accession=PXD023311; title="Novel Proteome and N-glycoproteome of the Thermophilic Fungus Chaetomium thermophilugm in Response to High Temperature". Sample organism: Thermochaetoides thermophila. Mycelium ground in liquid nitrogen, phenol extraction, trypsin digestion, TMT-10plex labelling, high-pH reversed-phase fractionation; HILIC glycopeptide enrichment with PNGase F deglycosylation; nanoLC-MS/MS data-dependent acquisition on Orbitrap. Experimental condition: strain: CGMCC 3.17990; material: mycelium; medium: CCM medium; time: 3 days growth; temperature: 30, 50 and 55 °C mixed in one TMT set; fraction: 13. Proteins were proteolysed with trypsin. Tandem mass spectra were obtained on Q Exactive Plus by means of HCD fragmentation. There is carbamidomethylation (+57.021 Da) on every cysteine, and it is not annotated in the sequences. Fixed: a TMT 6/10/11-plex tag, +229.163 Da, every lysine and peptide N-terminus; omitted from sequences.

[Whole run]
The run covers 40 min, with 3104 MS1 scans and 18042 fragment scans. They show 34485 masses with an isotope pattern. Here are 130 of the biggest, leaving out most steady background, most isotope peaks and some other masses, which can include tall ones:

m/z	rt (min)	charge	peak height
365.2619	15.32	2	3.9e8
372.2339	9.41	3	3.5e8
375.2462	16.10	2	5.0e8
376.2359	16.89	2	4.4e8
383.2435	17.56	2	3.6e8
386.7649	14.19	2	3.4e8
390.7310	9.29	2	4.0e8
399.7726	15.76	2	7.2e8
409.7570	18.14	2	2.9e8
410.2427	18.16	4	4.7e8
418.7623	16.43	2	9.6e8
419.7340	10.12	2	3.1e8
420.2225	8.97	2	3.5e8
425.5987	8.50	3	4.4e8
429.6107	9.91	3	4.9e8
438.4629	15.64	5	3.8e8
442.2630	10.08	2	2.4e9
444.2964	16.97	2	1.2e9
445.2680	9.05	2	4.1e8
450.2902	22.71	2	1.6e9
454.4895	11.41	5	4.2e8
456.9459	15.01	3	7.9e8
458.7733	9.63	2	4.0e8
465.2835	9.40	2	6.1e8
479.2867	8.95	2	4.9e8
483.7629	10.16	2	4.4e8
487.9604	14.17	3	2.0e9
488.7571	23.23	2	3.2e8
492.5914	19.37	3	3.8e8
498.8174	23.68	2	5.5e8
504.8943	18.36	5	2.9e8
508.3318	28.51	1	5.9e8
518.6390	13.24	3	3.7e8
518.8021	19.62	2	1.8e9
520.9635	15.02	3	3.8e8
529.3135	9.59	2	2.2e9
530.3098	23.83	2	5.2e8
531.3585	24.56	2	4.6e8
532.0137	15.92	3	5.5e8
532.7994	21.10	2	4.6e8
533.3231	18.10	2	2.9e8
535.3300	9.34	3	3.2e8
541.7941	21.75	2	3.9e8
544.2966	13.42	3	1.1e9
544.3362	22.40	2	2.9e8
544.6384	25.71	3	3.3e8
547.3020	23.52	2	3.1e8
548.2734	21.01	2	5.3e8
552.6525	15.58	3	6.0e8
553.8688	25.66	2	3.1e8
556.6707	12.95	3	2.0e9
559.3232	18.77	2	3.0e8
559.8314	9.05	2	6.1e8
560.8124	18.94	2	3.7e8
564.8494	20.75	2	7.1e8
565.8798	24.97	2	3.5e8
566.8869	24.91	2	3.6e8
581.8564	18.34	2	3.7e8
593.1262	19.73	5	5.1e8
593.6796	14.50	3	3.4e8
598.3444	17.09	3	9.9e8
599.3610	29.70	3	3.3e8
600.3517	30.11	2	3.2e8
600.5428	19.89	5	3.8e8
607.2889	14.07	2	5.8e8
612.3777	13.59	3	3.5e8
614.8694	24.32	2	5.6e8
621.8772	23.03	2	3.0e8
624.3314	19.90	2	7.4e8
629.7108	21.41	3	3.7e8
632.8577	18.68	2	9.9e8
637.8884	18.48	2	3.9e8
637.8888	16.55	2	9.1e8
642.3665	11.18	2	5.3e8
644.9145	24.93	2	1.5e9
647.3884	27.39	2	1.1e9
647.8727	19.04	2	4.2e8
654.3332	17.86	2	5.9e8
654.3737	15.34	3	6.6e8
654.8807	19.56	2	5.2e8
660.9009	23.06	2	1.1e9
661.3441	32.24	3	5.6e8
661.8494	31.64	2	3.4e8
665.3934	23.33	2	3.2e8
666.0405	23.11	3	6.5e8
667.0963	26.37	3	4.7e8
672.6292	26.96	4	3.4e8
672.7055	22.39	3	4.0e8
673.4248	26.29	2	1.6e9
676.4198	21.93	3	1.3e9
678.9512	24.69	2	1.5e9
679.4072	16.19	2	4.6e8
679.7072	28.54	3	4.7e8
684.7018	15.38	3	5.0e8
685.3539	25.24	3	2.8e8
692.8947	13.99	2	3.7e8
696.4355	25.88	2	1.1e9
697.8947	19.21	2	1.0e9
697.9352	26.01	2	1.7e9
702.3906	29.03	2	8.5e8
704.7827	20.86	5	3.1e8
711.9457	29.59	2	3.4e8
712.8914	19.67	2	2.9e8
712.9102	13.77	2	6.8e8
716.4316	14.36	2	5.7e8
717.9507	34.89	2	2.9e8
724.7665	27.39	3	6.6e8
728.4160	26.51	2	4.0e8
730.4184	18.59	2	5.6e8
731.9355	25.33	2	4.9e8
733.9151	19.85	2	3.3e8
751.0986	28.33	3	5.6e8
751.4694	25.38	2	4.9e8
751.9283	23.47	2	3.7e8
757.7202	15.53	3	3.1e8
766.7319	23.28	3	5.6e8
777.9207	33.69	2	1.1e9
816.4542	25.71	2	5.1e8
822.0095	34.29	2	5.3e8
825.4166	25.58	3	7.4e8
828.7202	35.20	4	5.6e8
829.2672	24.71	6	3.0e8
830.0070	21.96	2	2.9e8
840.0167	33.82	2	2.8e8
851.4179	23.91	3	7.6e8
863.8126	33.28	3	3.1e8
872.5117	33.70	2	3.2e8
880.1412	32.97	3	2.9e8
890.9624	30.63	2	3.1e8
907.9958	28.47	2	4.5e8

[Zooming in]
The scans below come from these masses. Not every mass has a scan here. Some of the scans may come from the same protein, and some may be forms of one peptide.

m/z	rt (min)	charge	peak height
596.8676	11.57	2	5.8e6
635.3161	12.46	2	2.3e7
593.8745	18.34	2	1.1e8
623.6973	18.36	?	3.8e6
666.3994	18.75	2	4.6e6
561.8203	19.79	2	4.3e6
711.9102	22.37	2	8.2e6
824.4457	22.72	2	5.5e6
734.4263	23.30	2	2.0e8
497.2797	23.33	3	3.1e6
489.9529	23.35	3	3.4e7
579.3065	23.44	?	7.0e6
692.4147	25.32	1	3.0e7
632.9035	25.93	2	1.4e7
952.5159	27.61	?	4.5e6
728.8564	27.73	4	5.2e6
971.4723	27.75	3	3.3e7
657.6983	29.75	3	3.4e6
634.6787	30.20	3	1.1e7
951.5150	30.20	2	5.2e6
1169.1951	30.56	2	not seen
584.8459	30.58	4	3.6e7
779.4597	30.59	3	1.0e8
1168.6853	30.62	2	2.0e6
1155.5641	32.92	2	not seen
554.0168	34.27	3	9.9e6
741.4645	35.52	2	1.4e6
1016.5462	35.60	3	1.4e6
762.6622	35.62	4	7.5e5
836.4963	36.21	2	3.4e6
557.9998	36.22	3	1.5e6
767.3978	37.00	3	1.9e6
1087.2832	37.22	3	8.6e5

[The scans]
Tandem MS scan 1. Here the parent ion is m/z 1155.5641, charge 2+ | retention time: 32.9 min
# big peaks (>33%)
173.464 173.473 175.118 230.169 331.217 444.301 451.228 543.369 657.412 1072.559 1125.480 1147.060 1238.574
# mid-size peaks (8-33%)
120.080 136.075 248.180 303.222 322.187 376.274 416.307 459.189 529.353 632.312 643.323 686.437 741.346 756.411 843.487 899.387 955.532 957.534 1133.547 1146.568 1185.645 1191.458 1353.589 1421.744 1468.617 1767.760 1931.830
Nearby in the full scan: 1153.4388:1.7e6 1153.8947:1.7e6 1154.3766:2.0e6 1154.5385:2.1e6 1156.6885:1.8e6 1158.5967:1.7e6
Rank 1: TIVNWNDLPEMTTDEFR (0.99)
Source protein: Carbohydrate kinase PfkB domain-containing protein (CTHT_0065770, G0SGB9, Chaetomium thermophilum)
Assignments: 120.08 (immonium F) | 175.12 (y1) | 230.17 (cleaved tag) | 303.22 (a1) | 322.19 (y2) | 331.22 (b1) | 416.31 (a2) | 444.30 (b2) | 451.23 (y3) | 459.19 (internal PEMT) | 543.37 (b3) | 657.41 (b4) | 843.49 (b5) | 899.39 (y7) | 957.53 (b6) | 1072.56 (b7) | 1125.48 (y9) | 1146.57 (p-H2O^2) | 1147.06 (p-NH3^2) | 1185.65 (b8) | 1238.57 (y10) | 1353.59 (y11) | 1767.76 (y14)

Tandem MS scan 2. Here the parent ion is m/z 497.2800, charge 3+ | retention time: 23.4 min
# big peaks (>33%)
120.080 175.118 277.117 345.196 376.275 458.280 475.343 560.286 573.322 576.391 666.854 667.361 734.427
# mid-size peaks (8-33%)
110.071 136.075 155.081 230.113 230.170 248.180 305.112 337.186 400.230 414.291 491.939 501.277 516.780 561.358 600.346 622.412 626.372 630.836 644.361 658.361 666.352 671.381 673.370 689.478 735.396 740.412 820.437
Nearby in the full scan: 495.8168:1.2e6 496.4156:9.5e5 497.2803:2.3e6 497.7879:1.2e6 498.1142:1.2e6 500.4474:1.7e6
Rank 1: not identified

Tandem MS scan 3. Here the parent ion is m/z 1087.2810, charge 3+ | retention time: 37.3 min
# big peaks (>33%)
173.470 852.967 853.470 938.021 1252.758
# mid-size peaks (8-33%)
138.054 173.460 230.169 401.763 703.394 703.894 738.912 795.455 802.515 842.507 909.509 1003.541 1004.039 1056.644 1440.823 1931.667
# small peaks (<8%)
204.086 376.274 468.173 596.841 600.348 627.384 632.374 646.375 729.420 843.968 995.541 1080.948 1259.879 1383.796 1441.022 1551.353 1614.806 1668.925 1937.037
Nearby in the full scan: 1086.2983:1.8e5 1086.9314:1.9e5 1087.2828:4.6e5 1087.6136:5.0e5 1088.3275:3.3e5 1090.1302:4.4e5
Rank 1: GTGKW[Oxidation]TSVNALDLGMPVTLIAEAVLAR at M+2 (0.95)
Source protein: 6-phosphogluconate dehydrogenase, decarboxylating (CTHT_0060270, G0SEZ8, Chaetomium thermophilum)
Assignments: 230.17 (cleaved tag) | 401.76 (b4^2) | 596.84 (b7^2) | 646.38 (b8^2) | 703.39 (b9^2) | 703.89 (b9^2+i) | 729.42 (y7) | 738.91 (b10^2) | 795.46 (b11^2) | 802.52 (b4) | 842.51 (y8) | 843.97 (b12-H2O^2) | 852.97 (b12^2) | 853.47 (b12^2+i) | 909.51 (b13^2) | 938.02 (b14^2) | 1003.54 (b15^2) | 1004.04 (b15^2+i) | 1056.64 (y10) | 1080.95 (p-NH3^3) | 1252.76 (y12) | 1383.80 (y13) | 1440.82 (y14) | 1668.93 (y16)

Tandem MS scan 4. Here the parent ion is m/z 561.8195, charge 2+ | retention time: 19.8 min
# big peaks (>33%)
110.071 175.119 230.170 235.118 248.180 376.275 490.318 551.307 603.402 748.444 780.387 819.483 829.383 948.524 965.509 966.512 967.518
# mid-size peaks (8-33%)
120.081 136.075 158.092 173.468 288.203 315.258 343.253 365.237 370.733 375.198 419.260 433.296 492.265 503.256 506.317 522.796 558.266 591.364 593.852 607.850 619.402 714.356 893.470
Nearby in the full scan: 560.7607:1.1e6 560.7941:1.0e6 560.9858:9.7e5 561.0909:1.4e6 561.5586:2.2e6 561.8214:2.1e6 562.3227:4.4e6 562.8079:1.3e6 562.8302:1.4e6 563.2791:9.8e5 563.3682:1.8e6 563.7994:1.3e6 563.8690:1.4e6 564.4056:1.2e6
Rank 1: LYLEAER (0.99)
Source protein: PWI domain-containing protein (CTHT_0035420, G0S6S4, Chaetomium thermophilum)
Assignments: 136.08 (immonium Y) | 158.09 (y1-NH3) | 175.12 (y1) | 230.17 (cleaved tag) | 315.26 (a1) | 343.25 (b1) | 375.20 (y3) | 506.32 (b2) | 619.40 (b3) | 748.44 (b4) | 780.39 (y6) | 819.48 (b5) | 948.52 (b6)

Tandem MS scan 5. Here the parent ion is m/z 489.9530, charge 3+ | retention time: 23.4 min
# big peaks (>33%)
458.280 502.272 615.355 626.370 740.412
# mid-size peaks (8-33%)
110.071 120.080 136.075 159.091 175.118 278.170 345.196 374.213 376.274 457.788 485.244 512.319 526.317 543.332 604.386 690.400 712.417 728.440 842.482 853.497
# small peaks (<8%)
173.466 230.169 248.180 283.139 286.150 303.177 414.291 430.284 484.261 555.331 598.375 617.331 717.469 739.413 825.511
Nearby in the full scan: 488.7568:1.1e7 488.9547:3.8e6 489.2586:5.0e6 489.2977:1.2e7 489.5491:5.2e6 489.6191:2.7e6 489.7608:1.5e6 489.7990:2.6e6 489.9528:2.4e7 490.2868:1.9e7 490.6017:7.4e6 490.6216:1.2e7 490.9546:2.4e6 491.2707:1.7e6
Rank 1: DLPANLLQAQR (0.99)
Source protein: 6-phosphogluconate dehydrogenase, decarboxylating (CTHT_0060270, G0SEZ8, Chaetomium thermophilum)
Assignments: 175.12 (y1) | 230.17 (cleaved tag) | 283.14 (internal PAN) | 286.15 (y2-NH3) | 303.18 (y2) | 345.20 (b1) | 374.21 (y3) | 430.28 (a2) | 458.28 (b2) | 484.26 (y4-H2O) | 485.24 (y4-NH3) | 502.27 (y4) | 555.33 (b3) | 598.38 (a4) | 615.36 (y5) | 626.37 (b4) | 712.42 (a5) | 728.44 (y6) | 740.41 (b5) | 842.48 (y7) | 853.50 (b6)

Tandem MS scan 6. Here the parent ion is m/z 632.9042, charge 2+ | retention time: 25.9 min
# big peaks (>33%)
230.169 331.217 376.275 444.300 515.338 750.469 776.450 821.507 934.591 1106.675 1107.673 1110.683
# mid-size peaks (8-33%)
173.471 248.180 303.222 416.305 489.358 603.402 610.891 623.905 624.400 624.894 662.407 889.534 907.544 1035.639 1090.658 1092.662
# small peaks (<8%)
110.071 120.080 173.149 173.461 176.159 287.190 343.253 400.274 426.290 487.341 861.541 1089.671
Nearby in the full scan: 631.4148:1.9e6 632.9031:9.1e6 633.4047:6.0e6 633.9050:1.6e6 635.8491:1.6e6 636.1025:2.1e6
Rank 1: TLAFNLK (0.99)
Source protein: Transcription factor BYE1 (CTHT_0064100, G0SEK8, Chaetomium thermophilum)
Assignments: 120.08 (immonium F) | 230.17 (cleaved tag) | 303.22 (a1) | 331.22 (b1) | 376.28 (y1) | 416.31 (a2) | 426.29 (b2-H2O) | 444.30 (b2) | 487.34 (a3) | 489.36 (y2) | 515.34 (b3) | 603.40 (y3) | 623.91 (p-H2O^2) | 662.41 (b4) | 750.47 (y4) | 776.45 (b5) | 821.51 (y5) | 861.54 (a6) | 889.53 (b6) | 934.59 (y6)

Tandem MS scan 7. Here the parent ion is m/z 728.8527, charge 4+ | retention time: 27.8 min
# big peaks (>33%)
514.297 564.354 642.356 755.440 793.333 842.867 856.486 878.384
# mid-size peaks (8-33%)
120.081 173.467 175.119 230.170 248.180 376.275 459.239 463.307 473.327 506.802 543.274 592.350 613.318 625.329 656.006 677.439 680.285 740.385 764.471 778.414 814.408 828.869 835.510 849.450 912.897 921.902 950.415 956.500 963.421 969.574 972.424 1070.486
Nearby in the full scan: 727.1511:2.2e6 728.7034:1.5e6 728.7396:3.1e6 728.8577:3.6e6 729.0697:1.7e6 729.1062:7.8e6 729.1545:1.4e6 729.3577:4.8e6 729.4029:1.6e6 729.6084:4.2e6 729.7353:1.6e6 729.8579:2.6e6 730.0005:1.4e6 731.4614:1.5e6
Rank 1: DFFECCRDPEVASTLTLQPIER (0.90)
Source protein: Uroporphyrinogen decarboxylase (CTHT_0053660, G0SBI1, Chaetomium thermophilum)
Assignments: 120.08 (immonium F) | 175.12 (y1) | 230.17 (cleaved tag) | 514.30 (y4) | 625.33 (y5-NH3) | 642.36 (y5) | 680.29 (b8^2) | 755.44 (y6) | 793.33 (b10^2) | 842.87 (b11^2) | 856.49 (y7) | 878.38 (b12^2) | 912.90 (b13-H2O^2) | 921.90 (b13^2) | 963.42 (b14-H2O^2) | 969.57 (y8) | 972.42 (b14^2) | 1070.49 (b16-H2O^2)

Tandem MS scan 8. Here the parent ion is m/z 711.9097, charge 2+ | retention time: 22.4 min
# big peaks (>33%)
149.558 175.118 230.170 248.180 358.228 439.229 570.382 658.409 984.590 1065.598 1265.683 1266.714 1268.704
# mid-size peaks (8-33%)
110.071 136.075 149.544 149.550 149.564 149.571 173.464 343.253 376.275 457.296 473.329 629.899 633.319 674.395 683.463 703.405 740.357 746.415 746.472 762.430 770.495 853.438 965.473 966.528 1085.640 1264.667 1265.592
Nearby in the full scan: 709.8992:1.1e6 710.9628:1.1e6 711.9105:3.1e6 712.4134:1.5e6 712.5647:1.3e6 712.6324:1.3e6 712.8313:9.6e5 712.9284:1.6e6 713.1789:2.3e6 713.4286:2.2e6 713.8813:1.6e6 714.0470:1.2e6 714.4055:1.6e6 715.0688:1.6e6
Rank 1: QVLISVDTYR (0.99)
Source protein: Folic acid synthesis protein FOL1 (CTHT_0038640, G0S8M7, Chaetomium thermophilum)
Assignments: 136.08 (immonium Y) | 175.12 (y1) | 230.17 (cleaved tag) | 358.23 (b1) | 439.23 (y3) | 457.30 (b2) | 570.38 (b3) | 683.46 (b4) | 740.36 (y6) | 770.50 (b5) | 853.44 (y7) | 966.53 (y8) | 984.59 (b7) | 1065.60 (y9) | 1085.64 (b8)

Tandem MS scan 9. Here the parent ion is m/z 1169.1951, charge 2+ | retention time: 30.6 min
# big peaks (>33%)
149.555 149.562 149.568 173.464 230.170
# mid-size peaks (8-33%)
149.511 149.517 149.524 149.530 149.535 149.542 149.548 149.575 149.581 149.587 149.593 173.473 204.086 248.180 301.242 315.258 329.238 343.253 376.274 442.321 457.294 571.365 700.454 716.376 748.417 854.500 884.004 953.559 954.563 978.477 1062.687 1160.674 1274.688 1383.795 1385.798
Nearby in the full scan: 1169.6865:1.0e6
Rank 1: VQQYIGQLDKELSK at M+1 (0.75)
Source protein: Protein YOP1 (CTHT_0028320, G0S7J1, Chaetomium thermophilum), if the peptide is right
Assignments: 230.17 (cleaved tag) | 301.24 (a1) | 329.24 (b1) | 376.27 (y1) | 457.29 (b2) | 748.42 (b4) | 1062.69 (y5) | 1274.69 (b9)

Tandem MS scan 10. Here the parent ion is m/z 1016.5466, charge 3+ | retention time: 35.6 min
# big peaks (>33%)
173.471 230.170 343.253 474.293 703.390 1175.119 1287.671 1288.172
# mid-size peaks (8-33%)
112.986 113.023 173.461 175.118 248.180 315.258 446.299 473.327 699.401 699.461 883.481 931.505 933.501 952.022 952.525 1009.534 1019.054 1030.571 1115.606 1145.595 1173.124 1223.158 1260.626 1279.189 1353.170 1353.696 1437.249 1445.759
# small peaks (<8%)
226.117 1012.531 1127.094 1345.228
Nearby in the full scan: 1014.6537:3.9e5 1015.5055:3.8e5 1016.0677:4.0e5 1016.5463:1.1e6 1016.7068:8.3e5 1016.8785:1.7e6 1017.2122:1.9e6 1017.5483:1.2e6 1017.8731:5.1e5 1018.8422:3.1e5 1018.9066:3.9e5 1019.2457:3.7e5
Rank 1: LMPQPSEGITFKDDVLDVLMANR (0.99)
Source protein: DNA replication licensing factor MCM7 (MCM7, G0SCH4, Chaetomium thermophilum)
Assignments: 175.12 (y1) | 226.12 (internal PQ) | 230.17 (cleaved tag) | 315.26 (a1) | 343.25 (b1) | 446.30 (a2) | 474.29 (b2) | 699.40 (b4) | 703.39 (y6) | 883.48 (b6) | 931.51 (y8) | 933.50 (y14^2) | 952.02 (b13^2) | 952.53 (b13^2+i) | 1009.53 (b14^2) | 1012.53 (b7) | 1030.57 (y9) | 1115.61 (b16^2) | 1145.60 (y10) | 1173.12 (b17^2) | 1175.12 (y19^2) | 1260.63 (y11) | 1279.19 (b19^2) | 1287.67 (y21^2) | 1288.17 (y21^2+i) | 1437.25 (b22^2)

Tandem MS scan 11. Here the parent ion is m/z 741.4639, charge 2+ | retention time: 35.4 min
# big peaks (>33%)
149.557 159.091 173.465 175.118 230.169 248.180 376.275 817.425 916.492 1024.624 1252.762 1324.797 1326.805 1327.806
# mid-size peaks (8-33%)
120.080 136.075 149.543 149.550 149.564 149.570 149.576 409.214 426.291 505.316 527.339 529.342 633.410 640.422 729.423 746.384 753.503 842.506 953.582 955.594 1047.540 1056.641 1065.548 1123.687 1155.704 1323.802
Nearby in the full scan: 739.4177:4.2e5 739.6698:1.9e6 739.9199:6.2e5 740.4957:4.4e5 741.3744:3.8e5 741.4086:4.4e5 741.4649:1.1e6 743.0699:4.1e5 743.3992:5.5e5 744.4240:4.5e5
Rank 1: PVTLIAEAVLAR (0.99)
Source protein: 6-phosphogluconate dehydrogenase, decarboxylating (CTHT_0060270, G0SEZ8, Chaetomium thermophilum)
Assignments: 175.12 (y1) | 230.17 (cleaved tag) | 426.29 (b2) | 527.34 (b3) | 529.34 (y5) | 640.42 (b4) | 729.42 (y7) | 753.50 (b5) | 842.51 (y8) | 953.58 (b7) | 955.59 (y9) | 1024.62 (b8) | 1056.64 (y10) | 1123.69 (b9) | 1155.70 (y11)

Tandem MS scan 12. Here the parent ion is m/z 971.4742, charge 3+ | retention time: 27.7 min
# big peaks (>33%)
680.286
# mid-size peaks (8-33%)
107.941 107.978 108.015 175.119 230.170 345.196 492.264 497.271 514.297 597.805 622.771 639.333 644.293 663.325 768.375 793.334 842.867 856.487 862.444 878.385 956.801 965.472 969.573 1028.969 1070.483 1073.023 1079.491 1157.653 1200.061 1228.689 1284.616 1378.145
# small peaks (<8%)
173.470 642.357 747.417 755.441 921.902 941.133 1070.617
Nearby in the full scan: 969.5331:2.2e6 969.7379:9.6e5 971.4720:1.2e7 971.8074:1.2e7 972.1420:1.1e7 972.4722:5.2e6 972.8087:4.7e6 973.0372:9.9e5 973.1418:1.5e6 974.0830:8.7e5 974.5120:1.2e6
The same neutral mass as scan 7, at another charge and at about the same time. The peaks in common include that scan's b12^2, b13^2, y1, y4, y5, y6, y7 and y8.
Rank 1: DFFECCRDPEVASTLTLQPIER (0.99)
Source protein: Uroporphyrinogen decarboxylase (CTHT_0053660, G0SBI1, Chaetomium thermophilum)
Assignments: 175.12 (y1) | 230.17 (cleaved tag) | 345.20 (b1) | 492.26 (b2) | 497.27 (y4-NH3) | 514.30 (y4) | 622.77 (b7^2) | 639.33 (b3) | 642.36 (y5) | 680.29 (b8^2) | 755.44 (y6) | 768.38 (b4) | 793.33 (b10^2) | 842.87 (b11^2) | 856.49 (y7) | 878.39 (b12^2) | 921.90 (b13^2) | 965.47 (p-H2O^3) | 969.57 (y8) | 1028.97 (b15^2) | 1070.48 (b16-H2O^2) | 1070.62 (y9) | 1073.02 (y18^2) | 1079.49 (b16^2) | 1157.65 (y10) | 1200.06 (b18^2) | 1228.69 (y11) | 1284.62 (y21^2)

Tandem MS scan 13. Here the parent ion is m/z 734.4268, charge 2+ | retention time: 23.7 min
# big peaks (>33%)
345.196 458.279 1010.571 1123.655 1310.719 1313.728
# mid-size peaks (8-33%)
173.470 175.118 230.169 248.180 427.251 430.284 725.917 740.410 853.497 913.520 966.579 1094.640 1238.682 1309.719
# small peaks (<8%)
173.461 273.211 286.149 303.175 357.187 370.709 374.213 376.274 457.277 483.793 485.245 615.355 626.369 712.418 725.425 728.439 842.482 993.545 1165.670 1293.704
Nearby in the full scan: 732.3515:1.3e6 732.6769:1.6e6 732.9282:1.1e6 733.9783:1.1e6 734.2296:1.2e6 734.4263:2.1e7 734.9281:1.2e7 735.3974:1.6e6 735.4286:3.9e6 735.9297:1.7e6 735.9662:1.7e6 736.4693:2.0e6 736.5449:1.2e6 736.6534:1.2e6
Same neutral mass as scan 5, in a different charge state and at about the same time. Recurring here: that scan's b5, b6, y1, y2, y3, y5, y6 and y7.
Rank 1: DLPANLLQAQR (0.99)
Source protein: 6-phosphogluconate dehydrogenase, decarboxylating (CTHT_0060270, G0SEZ8, Chaetomium thermophilum)
Assignments: 175.12 (y1) | 230.17 (cleaved tag) | 286.15 (y2-NH3) | 303.18 (y2) | 345.20 (b1) | 357.19 (y3-NH3) | 374.21 (y3) | 430.28 (a2) | 458.28 (b2) | 485.25 (y4-NH3) | 615.36 (y5) | 626.37 (b4) | 712.42 (a5) | 725.43 (p-H2O^2) | 725.92 (p-NH3^2) | 728.44 (y6) | 740.41 (b5) | 842.48 (y7) | 853.50 (b6) | 913.52 (y8) | 966.58 (b7) | 993.55 (y9-NH3) | 1010.57 (y9) | 1094.64 (b8) | 1123.66 (y10) | 1165.67 (b9)

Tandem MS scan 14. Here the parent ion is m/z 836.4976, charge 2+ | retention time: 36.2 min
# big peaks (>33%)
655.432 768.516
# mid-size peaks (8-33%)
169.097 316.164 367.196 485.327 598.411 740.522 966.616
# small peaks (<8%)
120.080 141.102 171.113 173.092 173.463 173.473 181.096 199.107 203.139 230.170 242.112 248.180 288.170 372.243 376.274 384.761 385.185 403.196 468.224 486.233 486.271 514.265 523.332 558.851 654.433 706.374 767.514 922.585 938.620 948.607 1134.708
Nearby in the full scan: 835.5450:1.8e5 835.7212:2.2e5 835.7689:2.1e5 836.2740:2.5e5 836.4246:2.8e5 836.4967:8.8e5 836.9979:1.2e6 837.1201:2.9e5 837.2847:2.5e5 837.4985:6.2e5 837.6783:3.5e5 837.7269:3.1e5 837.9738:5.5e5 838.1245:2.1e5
Rank 1: AALLGIPTPAFSTAL (0.99)
Source protein: 6-phosphogluconate dehydrogenase, decarboxylating (CTHT_0060270, G0SEZ8, Chaetomium thermophilum)
Assignments: 120.08 (immonium F) | 141.10 (internal PA-CO) | 169.10 (internal PA) | 171.11 (internal LG) | 173.09 (internal TA) | 181.10 (internal PT-H2O) | 199.11 (internal PT) | 203.14 (y2) | 230.17 (cleaved tag) | 316.16 (internal PAF) | 367.20 (internal PTPA) | 372.24 (b2) | 403.20 (internal PAFS) | 485.33 (b3) | 514.27 (internal PTPAF) | 598.41 (b4) | 655.43 (b5) | 706.37 (y7) | 740.52 (a6) | 768.52 (b6) | 938.62 (a8) | 948.61 (b8-H2O) | 966.62 (b8) | 1134.71 (b10)

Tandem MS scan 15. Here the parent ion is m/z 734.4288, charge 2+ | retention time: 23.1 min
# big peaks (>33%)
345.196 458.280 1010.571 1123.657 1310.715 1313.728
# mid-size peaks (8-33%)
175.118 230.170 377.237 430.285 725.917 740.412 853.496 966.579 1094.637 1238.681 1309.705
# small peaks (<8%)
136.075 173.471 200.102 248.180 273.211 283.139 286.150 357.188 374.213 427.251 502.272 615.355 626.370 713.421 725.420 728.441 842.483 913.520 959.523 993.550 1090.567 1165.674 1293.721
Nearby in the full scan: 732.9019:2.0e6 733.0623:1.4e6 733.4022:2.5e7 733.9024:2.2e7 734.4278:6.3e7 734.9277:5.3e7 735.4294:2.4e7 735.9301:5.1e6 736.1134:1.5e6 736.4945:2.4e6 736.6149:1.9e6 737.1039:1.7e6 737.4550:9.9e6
Same precursor as scan 13. Recurring here: that scan's y1, y3, y5, y6, y7, y8, y9 and y10.
Rank 1: DLPANLLQAQR (0.99)
Source protein: 6-phosphogluconate dehydrogenase, decarboxylating (CTHT_0060270, G0SEZ8, Chaetomium thermophilum)
Assignments: 175.12 (y1) | 200.10 (internal QA) | 230.17 (cleaved tag) | 283.14 (internal PAN) | 286.15 (y2-NH3) | 345.20 (b1) | 357.19 (y3-NH3) | 374.21 (y3) | 430.29 (a2) | 458.28 (b2) | 502.27 (y4) | 615.36 (y5) | 626.37 (b4) | 725.42 (p-H2O^2) | 725.92 (p-NH3^2) | 728.44 (y6) | 740.41 (b5) | 842.48 (y7) | 853.50 (b6) | 913.52 (y8) | 966.58 (b7) | 993.55 (y9-NH3) | 1010.57 (y9) | 1094.64 (b8) | 1123.66 (y10) | 1165.67 (b9) | 1293.72 (b10)

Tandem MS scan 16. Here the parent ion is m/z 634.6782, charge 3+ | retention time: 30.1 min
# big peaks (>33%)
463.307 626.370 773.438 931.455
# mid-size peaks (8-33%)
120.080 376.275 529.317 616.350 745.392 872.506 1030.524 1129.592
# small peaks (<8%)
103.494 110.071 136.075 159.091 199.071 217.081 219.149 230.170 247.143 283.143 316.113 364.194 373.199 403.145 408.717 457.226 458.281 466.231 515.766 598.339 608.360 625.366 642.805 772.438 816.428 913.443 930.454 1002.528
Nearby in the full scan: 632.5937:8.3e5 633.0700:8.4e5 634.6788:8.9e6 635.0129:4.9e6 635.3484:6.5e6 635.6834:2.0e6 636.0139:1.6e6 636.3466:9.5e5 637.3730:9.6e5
Rank 1: DLASEADVVFYSK (0.99)
Source protein: Carbohydrate kinase PfkB domain-containing protein (CTHT_0065770, G0SGB9, Chaetomium thermophilum)
Assignments: 120.08 (immonium F) | 136.08 (immonium Y) | 199.07 (internal SE-H2O) | 217.08 (internal SE) | 219.15 (internal VF-CO) | 230.17 (cleaved tag) | 247.14 (internal VF) | 316.11 (internal EAD) | 376.28 (y1) | 403.15 (internal SEAD) | 458.28 (b2) | 463.31 (y2) | 529.32 (b3) | 598.34 (b4-H2O) | 608.36 (y3-H2O) | 616.35 (b4) | 626.37 (y3) | 745.39 (b5) | 773.44 (y4) | 816.43 (b6) | 872.51 (y5) | 913.44 (b7-H2O) | 931.46 (b7) | 1002.53 (a8) | 1030.52 (b8) | 1129.59 (b9)

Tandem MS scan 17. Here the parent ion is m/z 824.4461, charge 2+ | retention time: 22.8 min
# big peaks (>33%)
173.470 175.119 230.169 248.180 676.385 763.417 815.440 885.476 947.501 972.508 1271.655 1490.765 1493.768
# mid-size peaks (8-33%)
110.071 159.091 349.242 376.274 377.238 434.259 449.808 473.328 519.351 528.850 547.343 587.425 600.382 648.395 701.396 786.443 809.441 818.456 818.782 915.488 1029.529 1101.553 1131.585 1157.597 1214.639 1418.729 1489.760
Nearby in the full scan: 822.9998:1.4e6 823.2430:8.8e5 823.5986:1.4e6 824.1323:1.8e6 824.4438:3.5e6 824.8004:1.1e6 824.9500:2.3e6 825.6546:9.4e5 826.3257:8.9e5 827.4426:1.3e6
Rank 1: FGLESPSPSLSAAR (0.99)
Source protein: Zinc finger domain-containing protein (CTHT_0050240, G0SBH0, Chaetomium thermophilum)
Assignments: 175.12 (y1) | 230.17 (cleaved tag) | 349.24 (a1) | 377.24 (b1) | 434.26 (b2) | 519.35 (a3) | 547.34 (b3) | 648.40 (a4) | 676.39 (b4) | 701.40 (y7) | 763.42 (b5) | 815.44 (p-H2O^2) | 885.48 (y9) | 947.50 (b7) | 972.51 (y10) | 1101.55 (y11) | 1131.59 (b9) | 1214.64 (y12) | 1271.66 (y13)
Probably co-isolated: KLPTWTQQNEADIQLAR, charge 3, m/z 824.13; its peaks: 600.38 (y5) | 786.44 (y7) | 915.49 (y8) | 1029.53 (y9)

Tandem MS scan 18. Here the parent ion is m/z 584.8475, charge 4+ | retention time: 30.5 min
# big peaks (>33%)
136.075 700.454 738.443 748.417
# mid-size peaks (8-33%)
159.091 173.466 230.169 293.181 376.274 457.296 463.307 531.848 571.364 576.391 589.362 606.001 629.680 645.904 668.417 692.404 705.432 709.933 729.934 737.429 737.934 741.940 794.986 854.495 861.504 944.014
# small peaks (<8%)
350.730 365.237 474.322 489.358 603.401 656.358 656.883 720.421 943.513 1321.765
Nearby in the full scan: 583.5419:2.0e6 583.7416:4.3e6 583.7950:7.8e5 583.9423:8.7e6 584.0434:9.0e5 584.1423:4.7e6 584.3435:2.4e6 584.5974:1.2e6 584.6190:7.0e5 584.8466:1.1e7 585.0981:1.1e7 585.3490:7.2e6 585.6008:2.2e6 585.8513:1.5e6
Rank 1: VQQYIGQLDKELSK (0.99)
Source protein: Protein YOP1 (CTHT_0028320, G0S7J1, Chaetomium thermophilum)
Assignments: 136.08 (immonium Y) | 230.17 (cleaved tag) | 376.27 (y1) | 457.30 (b2) | 463.31 (y2) | 531.85 (y5^2) | 576.39 (y3) | 589.36 (y6^2) | 645.90 (y7^2) | 705.43 (y4) | 709.93 (y8^2) | 720.42 (a4) | 729.93 (y9-NH3^2) | 738.44 (y9^2) | 748.42 (b4) | 794.99 (y10^2) | 861.50 (b5)

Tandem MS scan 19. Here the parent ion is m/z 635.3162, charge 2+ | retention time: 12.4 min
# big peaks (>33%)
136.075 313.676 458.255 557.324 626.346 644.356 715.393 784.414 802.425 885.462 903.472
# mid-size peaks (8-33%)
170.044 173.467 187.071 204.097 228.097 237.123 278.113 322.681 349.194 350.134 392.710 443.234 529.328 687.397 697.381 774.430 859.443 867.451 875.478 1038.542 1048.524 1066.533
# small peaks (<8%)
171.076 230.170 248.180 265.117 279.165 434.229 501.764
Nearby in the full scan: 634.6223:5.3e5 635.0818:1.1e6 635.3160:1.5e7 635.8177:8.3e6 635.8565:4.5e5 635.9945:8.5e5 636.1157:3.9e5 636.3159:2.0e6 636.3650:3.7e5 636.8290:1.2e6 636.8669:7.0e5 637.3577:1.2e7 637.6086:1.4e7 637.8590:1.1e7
Rank 1: GGNVSASTYNA (0.99)
Source protein: 6-phosphogluconate dehydrogenase, decarboxylating (CTHT_0060270, G0SEZ8, Chaetomium thermophilum)
Assignments: 136.08 (immonium Y) | 187.07 (y2-NH3) | 204.10 (y2) | 230.17 (cleaved tag) | 237.12 (internal TY-CO) | 265.12 (internal TY) | 278.11 (internal YN) | 350.13 (y3-NH3) | 458.26 (b3) | 529.33 (a4) | 557.32 (b4) | 626.35 (b5-H2O) | 644.36 (b5) | 687.40 (a6) | 697.38 (b6-H2O) | 715.39 (b6) | 774.43 (a7) | 784.41 (b7-H2O) | 802.43 (b7) | 875.48 (a8) | 885.46 (b8-H2O) | 903.47 (b8) | 1038.54 (a9) | 1048.52 (b9-H2O) | 1066.53 (b9)

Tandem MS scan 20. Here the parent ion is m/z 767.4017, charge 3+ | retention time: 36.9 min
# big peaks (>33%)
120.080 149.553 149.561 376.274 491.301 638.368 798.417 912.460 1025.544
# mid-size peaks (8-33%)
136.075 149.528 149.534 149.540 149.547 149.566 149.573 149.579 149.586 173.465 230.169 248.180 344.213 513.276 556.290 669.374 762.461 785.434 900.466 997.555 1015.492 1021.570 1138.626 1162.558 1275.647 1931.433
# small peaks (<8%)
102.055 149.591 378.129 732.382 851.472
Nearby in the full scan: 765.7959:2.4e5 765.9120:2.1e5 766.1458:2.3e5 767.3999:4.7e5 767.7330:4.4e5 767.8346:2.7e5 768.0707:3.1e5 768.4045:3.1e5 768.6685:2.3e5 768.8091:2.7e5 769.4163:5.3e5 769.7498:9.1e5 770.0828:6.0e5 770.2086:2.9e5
Rank 1: NPDLENLLFDDFFN[Deamidated]K (0.99)
Source protein: 6-phosphogluconate dehydrogenase, decarboxylating (CTHT_0060270, G0SEZ8, Chaetomium thermophilum)
Assignments: 102.06 (immonium E) | 120.08 (immonium F) | 230.17 (cleaved tag) | 344.21 (b1) | 376.27 (y1) | 378.13 (internal FDD) | 491.30 (y2) | 556.29 (b3) | 638.37 (y3) | 669.37 (b4) | 785.43 (y4) | 798.42 (b5) | 900.47 (y5) | 912.46 (b6) | 997.56 (a7) | 1015.49 (y6) | 1025.54 (b7) | 1138.63 (b8) | 1162.56 (y7) | 1275.65 (y8)

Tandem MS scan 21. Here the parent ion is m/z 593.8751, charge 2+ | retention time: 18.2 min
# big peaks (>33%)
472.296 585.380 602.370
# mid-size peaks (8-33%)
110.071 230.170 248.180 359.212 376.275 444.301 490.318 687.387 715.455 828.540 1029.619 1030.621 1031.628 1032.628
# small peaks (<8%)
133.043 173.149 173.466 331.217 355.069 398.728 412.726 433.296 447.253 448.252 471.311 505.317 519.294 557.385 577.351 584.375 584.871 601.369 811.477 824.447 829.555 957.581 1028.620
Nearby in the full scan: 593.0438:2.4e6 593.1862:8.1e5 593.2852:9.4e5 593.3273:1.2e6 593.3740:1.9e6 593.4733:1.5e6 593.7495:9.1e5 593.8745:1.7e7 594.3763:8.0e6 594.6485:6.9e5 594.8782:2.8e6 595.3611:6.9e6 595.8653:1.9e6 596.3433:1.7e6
Rank 1: none found

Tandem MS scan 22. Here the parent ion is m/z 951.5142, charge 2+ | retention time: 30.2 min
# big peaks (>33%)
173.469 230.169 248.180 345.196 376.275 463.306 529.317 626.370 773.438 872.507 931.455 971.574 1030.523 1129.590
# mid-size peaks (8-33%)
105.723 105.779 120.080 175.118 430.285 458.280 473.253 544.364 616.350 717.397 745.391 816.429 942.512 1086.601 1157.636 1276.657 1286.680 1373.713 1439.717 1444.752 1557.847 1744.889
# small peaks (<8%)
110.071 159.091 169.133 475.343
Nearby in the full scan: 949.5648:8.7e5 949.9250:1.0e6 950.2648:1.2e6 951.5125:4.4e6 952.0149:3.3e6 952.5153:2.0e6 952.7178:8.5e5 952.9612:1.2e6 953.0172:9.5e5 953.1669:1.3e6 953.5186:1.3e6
The same neutral mass as scan 16, at another charge and at about the same time. Recurring here: that scan's b7, b8, b9, y1, y2, y3, y4 and y5.
Rank 1: DLASEADVVFYSK (0.99)
Source protein: Carbohydrate kinase PfkB domain-containing protein (CTHT_0065770, G0SGB9, Chaetomium thermophilum)
Assignments: 120.08 (immonium F) | 230.17 (cleaved tag) | 345.20 (b1) | 376.28 (y1) | 430.29 (a2) | 458.28 (b2) | 463.31 (y2) | 529.32 (b3) | 616.35 (b4) | 626.37 (y3) | 717.40 (a5) | 745.39 (b5) | 773.44 (y4) | 816.43 (b6) | 872.51 (y5) | 931.46 (b7) | 942.51 (p-H2O^2) | 971.57 (y6) | 1030.52 (b8) | 1086.60 (y7) | 1129.59 (b9) | 1157.64 (y8) | 1276.66 (b10) | 1286.68 (y9) | 1373.71 (y10) | 1439.72 (b11) | 1444.75 (y11)

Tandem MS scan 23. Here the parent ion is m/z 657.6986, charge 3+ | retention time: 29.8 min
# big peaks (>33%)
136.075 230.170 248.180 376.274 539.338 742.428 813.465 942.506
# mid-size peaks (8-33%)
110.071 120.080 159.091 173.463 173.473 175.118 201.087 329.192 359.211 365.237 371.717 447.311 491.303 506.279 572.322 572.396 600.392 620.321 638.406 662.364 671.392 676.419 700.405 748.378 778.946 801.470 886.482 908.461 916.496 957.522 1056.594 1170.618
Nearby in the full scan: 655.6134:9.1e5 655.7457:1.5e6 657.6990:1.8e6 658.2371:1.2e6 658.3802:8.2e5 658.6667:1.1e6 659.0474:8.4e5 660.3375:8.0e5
Rank 1: QVDVAAELDYVYK (0.99)
Source protein: Uroporphyrinogen decarboxylase (CTHT_0053660, G0SBI1, Chaetomium thermophilum)
Assignments: 136.08 (immonium Y) | 201.09 (internal AE) | 230.17 (cleaved tag) | 376.27 (y1) | 539.34 (y2) | 572.32 (b3) | 638.41 (y3) | 671.39 (b4) | 742.43 (b5) | 801.47 (y4) | 813.47 (b6) | 916.50 (y5) | 942.51 (b7) | 1170.62 (b9)

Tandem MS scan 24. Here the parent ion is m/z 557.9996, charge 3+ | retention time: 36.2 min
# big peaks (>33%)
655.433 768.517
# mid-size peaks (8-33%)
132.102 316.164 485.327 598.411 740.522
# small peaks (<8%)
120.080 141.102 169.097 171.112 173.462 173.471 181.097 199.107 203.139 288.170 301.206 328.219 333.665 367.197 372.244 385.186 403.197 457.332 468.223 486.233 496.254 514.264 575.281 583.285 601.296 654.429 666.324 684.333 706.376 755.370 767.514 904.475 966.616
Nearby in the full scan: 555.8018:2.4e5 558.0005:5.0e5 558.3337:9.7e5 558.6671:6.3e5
Same neutral mass as scan 14, at another charge and at about the same time. Recurring here: scan 14's b2, b3, b4, b5, b6, b8, y2 and y7.
Rank 1: AALLGIPTPAFSTAL (0.99)
Source protein: 6-phosphogluconate dehydrogenase, decarboxylating (CTHT_0060270, G0SEZ8, Chaetomium thermophilum)
Assignments: 120.08 (immonium F) | 132.10 (y1) | 141.10 (internal PA-CO) | 169.10 (internal PA) | 171.11 (internal LG) | 181.10 (internal PT-H2O) | 199.11 (internal PT) | 203.14 (y2) | 301.21 (b1) | 316.16 (internal PAF) | 367.20 (internal PTPA) | 372.24 (b2) | 403.20 (internal PAFS) | 457.33 (a3) | 485.33 (b3) | 514.26 (internal PTPAF) | 575.28 (internal PAFSTA) | 598.41 (b4) | 601.30 (internal PTPAFS) | 655.43 (b5) | 706.38 (y7) | 740.52 (a6) | 768.52 (b6) | 904.48 (y9) | 966.62 (b8)

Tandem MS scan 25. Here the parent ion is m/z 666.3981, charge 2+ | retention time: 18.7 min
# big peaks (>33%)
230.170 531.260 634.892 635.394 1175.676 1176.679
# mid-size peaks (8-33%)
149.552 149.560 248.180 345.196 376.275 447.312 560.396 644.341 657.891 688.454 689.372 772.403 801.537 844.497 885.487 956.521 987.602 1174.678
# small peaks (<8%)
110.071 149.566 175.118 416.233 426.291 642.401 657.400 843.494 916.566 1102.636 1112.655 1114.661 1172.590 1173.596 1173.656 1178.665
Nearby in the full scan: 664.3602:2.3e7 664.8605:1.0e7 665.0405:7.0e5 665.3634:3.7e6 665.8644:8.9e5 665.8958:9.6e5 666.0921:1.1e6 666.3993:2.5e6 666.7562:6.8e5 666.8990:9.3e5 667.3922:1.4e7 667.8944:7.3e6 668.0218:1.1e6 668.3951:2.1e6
Rank 1: DADLQLAK (0.99)
Source protein: DNA replication licensing factor MCM7 (MCM7, G0SCH4, Chaetomium thermophilum)
Assignments: 230.17 (cleaved tag) | 345.20 (b1) | 376.28 (y1) | 416.23 (b2) | 447.31 (y2) | 531.26 (b3) | 560.40 (y3) | 644.34 (b4) | 657.40 (p-H2O^2) | 657.89 (p-NH3^2) | 688.45 (y4) | 772.40 (b5) | 801.54 (y5) | 885.49 (b6) | 916.57 (y6) | 956.52 (b7) | 987.60 (y7)

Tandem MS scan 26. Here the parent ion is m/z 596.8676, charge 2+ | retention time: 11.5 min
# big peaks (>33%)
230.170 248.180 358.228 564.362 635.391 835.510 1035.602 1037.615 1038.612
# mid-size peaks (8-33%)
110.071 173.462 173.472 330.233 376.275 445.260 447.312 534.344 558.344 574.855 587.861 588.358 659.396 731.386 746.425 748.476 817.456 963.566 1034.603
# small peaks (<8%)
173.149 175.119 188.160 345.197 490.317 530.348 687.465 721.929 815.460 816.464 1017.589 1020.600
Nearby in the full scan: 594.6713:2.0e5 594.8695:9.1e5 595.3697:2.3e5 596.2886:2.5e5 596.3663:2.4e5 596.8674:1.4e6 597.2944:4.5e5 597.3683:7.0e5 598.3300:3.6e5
Rank 1: QSITSAK (0.99)
Source protein: Putative GTPase-activating protein (CTHT_0014700, G0S1T0, Chaetomium thermophilum)
Assignments: 230.17 (cleaved tag) | 330.23 (a1) | 358.23 (b1) | 376.28 (y1) | 445.26 (b2) | 447.31 (y2) | 530.35 (a3) | 534.34 (y3) | 558.34 (b3) | 587.86 (p-H2O^2) | 588.36 (p-NH3^2) | 635.39 (y4) | 659.40 (b4) | 746.43 (b5) | 748.48 (y5) | 817.46 (b6) | 835.51 (y6)

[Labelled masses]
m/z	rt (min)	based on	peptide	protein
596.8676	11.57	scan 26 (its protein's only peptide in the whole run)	QSITSAK	Putative GTPase-activating protein (G0S1T0) (rests on one peptide)
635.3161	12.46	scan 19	GGNVSASTYNA	6-phosphogluconate dehydrogenase, decarboxylating (G0SEZ8)
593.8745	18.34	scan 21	unlabelled	-
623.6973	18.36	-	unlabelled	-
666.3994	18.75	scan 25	DADLQLAK	MCM7
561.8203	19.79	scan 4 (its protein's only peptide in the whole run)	LYLEAER	PWI domain-containing protein (G0S6S4) (rests on one peptide)
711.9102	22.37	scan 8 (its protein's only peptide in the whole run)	QVLISVDTYR	Folic acid synthesis protein FOL1 (G0S8M7) (rests on one peptide)
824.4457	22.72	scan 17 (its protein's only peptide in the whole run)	FGLESPSPSLSAAR	Zinc finger domain-containing protein (G0SBH0) (rests on one peptide)
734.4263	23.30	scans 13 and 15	DLPANLLQAQR	6-phosphogluconate dehydrogenase, decarboxylating (G0SEZ8)
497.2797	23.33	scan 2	unlabelled	-
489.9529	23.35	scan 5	DLPANLLQAQR	6-phosphogluconate dehydrogenase, decarboxylating (G0SEZ8)
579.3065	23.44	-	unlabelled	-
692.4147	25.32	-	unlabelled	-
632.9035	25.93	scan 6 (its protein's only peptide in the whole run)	TLAFNLK	Transcription factor BYE1 (G0SEK8) (rests on one peptide)
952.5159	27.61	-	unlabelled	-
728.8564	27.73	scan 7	DFFECCRDPEVASTLTLQPIER	Uroporphyrinogen decarboxylase (G0SBI1)
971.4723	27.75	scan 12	DFFECCRDPEVASTLTLQPIER	Uroporphyrinogen decarboxylase (G0SBI1)
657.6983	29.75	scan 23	QVDVAAELDYVYK	Uroporphyrinogen decarboxylase (G0SBI1)
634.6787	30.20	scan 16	DLASEADVVFYSK	Carbohydrate kinase PfkB domain-containing protein (G0SGB9)
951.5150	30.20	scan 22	DLASEADVVFYSK	Carbohydrate kinase PfkB domain-containing protein (G0SGB9)
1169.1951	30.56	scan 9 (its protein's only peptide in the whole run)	VQQYIGQLDKELSK at M+1 (uncertain)	Protein YOP1 (G0S7J1), if the peptide is right (rests on one peptide)
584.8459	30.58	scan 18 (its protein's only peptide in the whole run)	VQQYIGQLDKELSK	Protein YOP1 (G0S7J1) (rests on one peptide)
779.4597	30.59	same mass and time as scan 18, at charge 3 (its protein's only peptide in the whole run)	VQQYIGQLDKELSK	Protein YOP1 (G0S7J1) (rests on one peptide)
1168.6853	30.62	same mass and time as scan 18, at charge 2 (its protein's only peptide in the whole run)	VQQYIGQLDKELSK	Protein YOP1 (G0S7J1) (rests on one peptide)
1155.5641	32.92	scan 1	TIVNWNDLPEMTTDEFR	Carbohydrate kinase PfkB domain-containing protein (G0SGB9)
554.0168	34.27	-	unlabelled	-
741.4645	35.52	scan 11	PVTLIAEAVLAR	6-phosphogluconate dehydrogenase, decarboxylating (G0SEZ8)
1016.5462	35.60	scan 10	LMPQPSEGITFKDDVLDVLMANR	MCM7
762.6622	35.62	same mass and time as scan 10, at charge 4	LMPQPSEGITFKDDVLDVLMANR	MCM7
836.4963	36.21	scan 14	AALLGIPTPAFSTAL	6-phosphogluconate dehydrogenase, decarboxylating (G0SEZ8)
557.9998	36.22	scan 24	AALLGIPTPAFSTAL	6-phosphogluconate dehydrogenase, decarboxylating (G0SEZ8)
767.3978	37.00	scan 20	NPDLENLLFDDFFN[Deamidated]K	6-phosphogluconate dehydrogenase, decarboxylating (G0SEZ8)
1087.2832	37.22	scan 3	GTGKW[Oxidation]TSVNALDLGMPVTLIAEAVLAR at M+2	6-phosphogluconate dehydrogenase, decarboxylating (G0SEZ8)

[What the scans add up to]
- Scans 1, 16 and 22: 2 peptides of Carbohydrate kinase PfkB domain-containing protein (CTHT_0065770, G0SGB9, Chaetomium thermophilum). These scans cover residues 63-79 and 142-154 of its 262 residues.
- Scans 3, 5, 11, 13, 14, 15, 19, 20 and 24: 6 peptides of 6-phosphogluconate dehydrogenase, decarboxylating (CTHT_0060270, G0SEZ8, Chaetomium thermophilum). These scans cover residues 299-325, 421-435, 451-465, 475-485 and 518-528 of its 528 residues.
- Scans 7, 12 and 23: 2 peptides of Uroporphyrinogen decarboxylase (CTHT_0053660, G0SBI1, Chaetomium thermophilum). These scans cover residues 49-70 and 124-136 of its 372 residues.
- Scans 10 and 25: 2 peptides of DNA replication licensing factor MCM7 (MCM7, G0SCH4, Chaetomium thermophilum). These scans cover residues 133-155 and 587-594 of its 836 residues.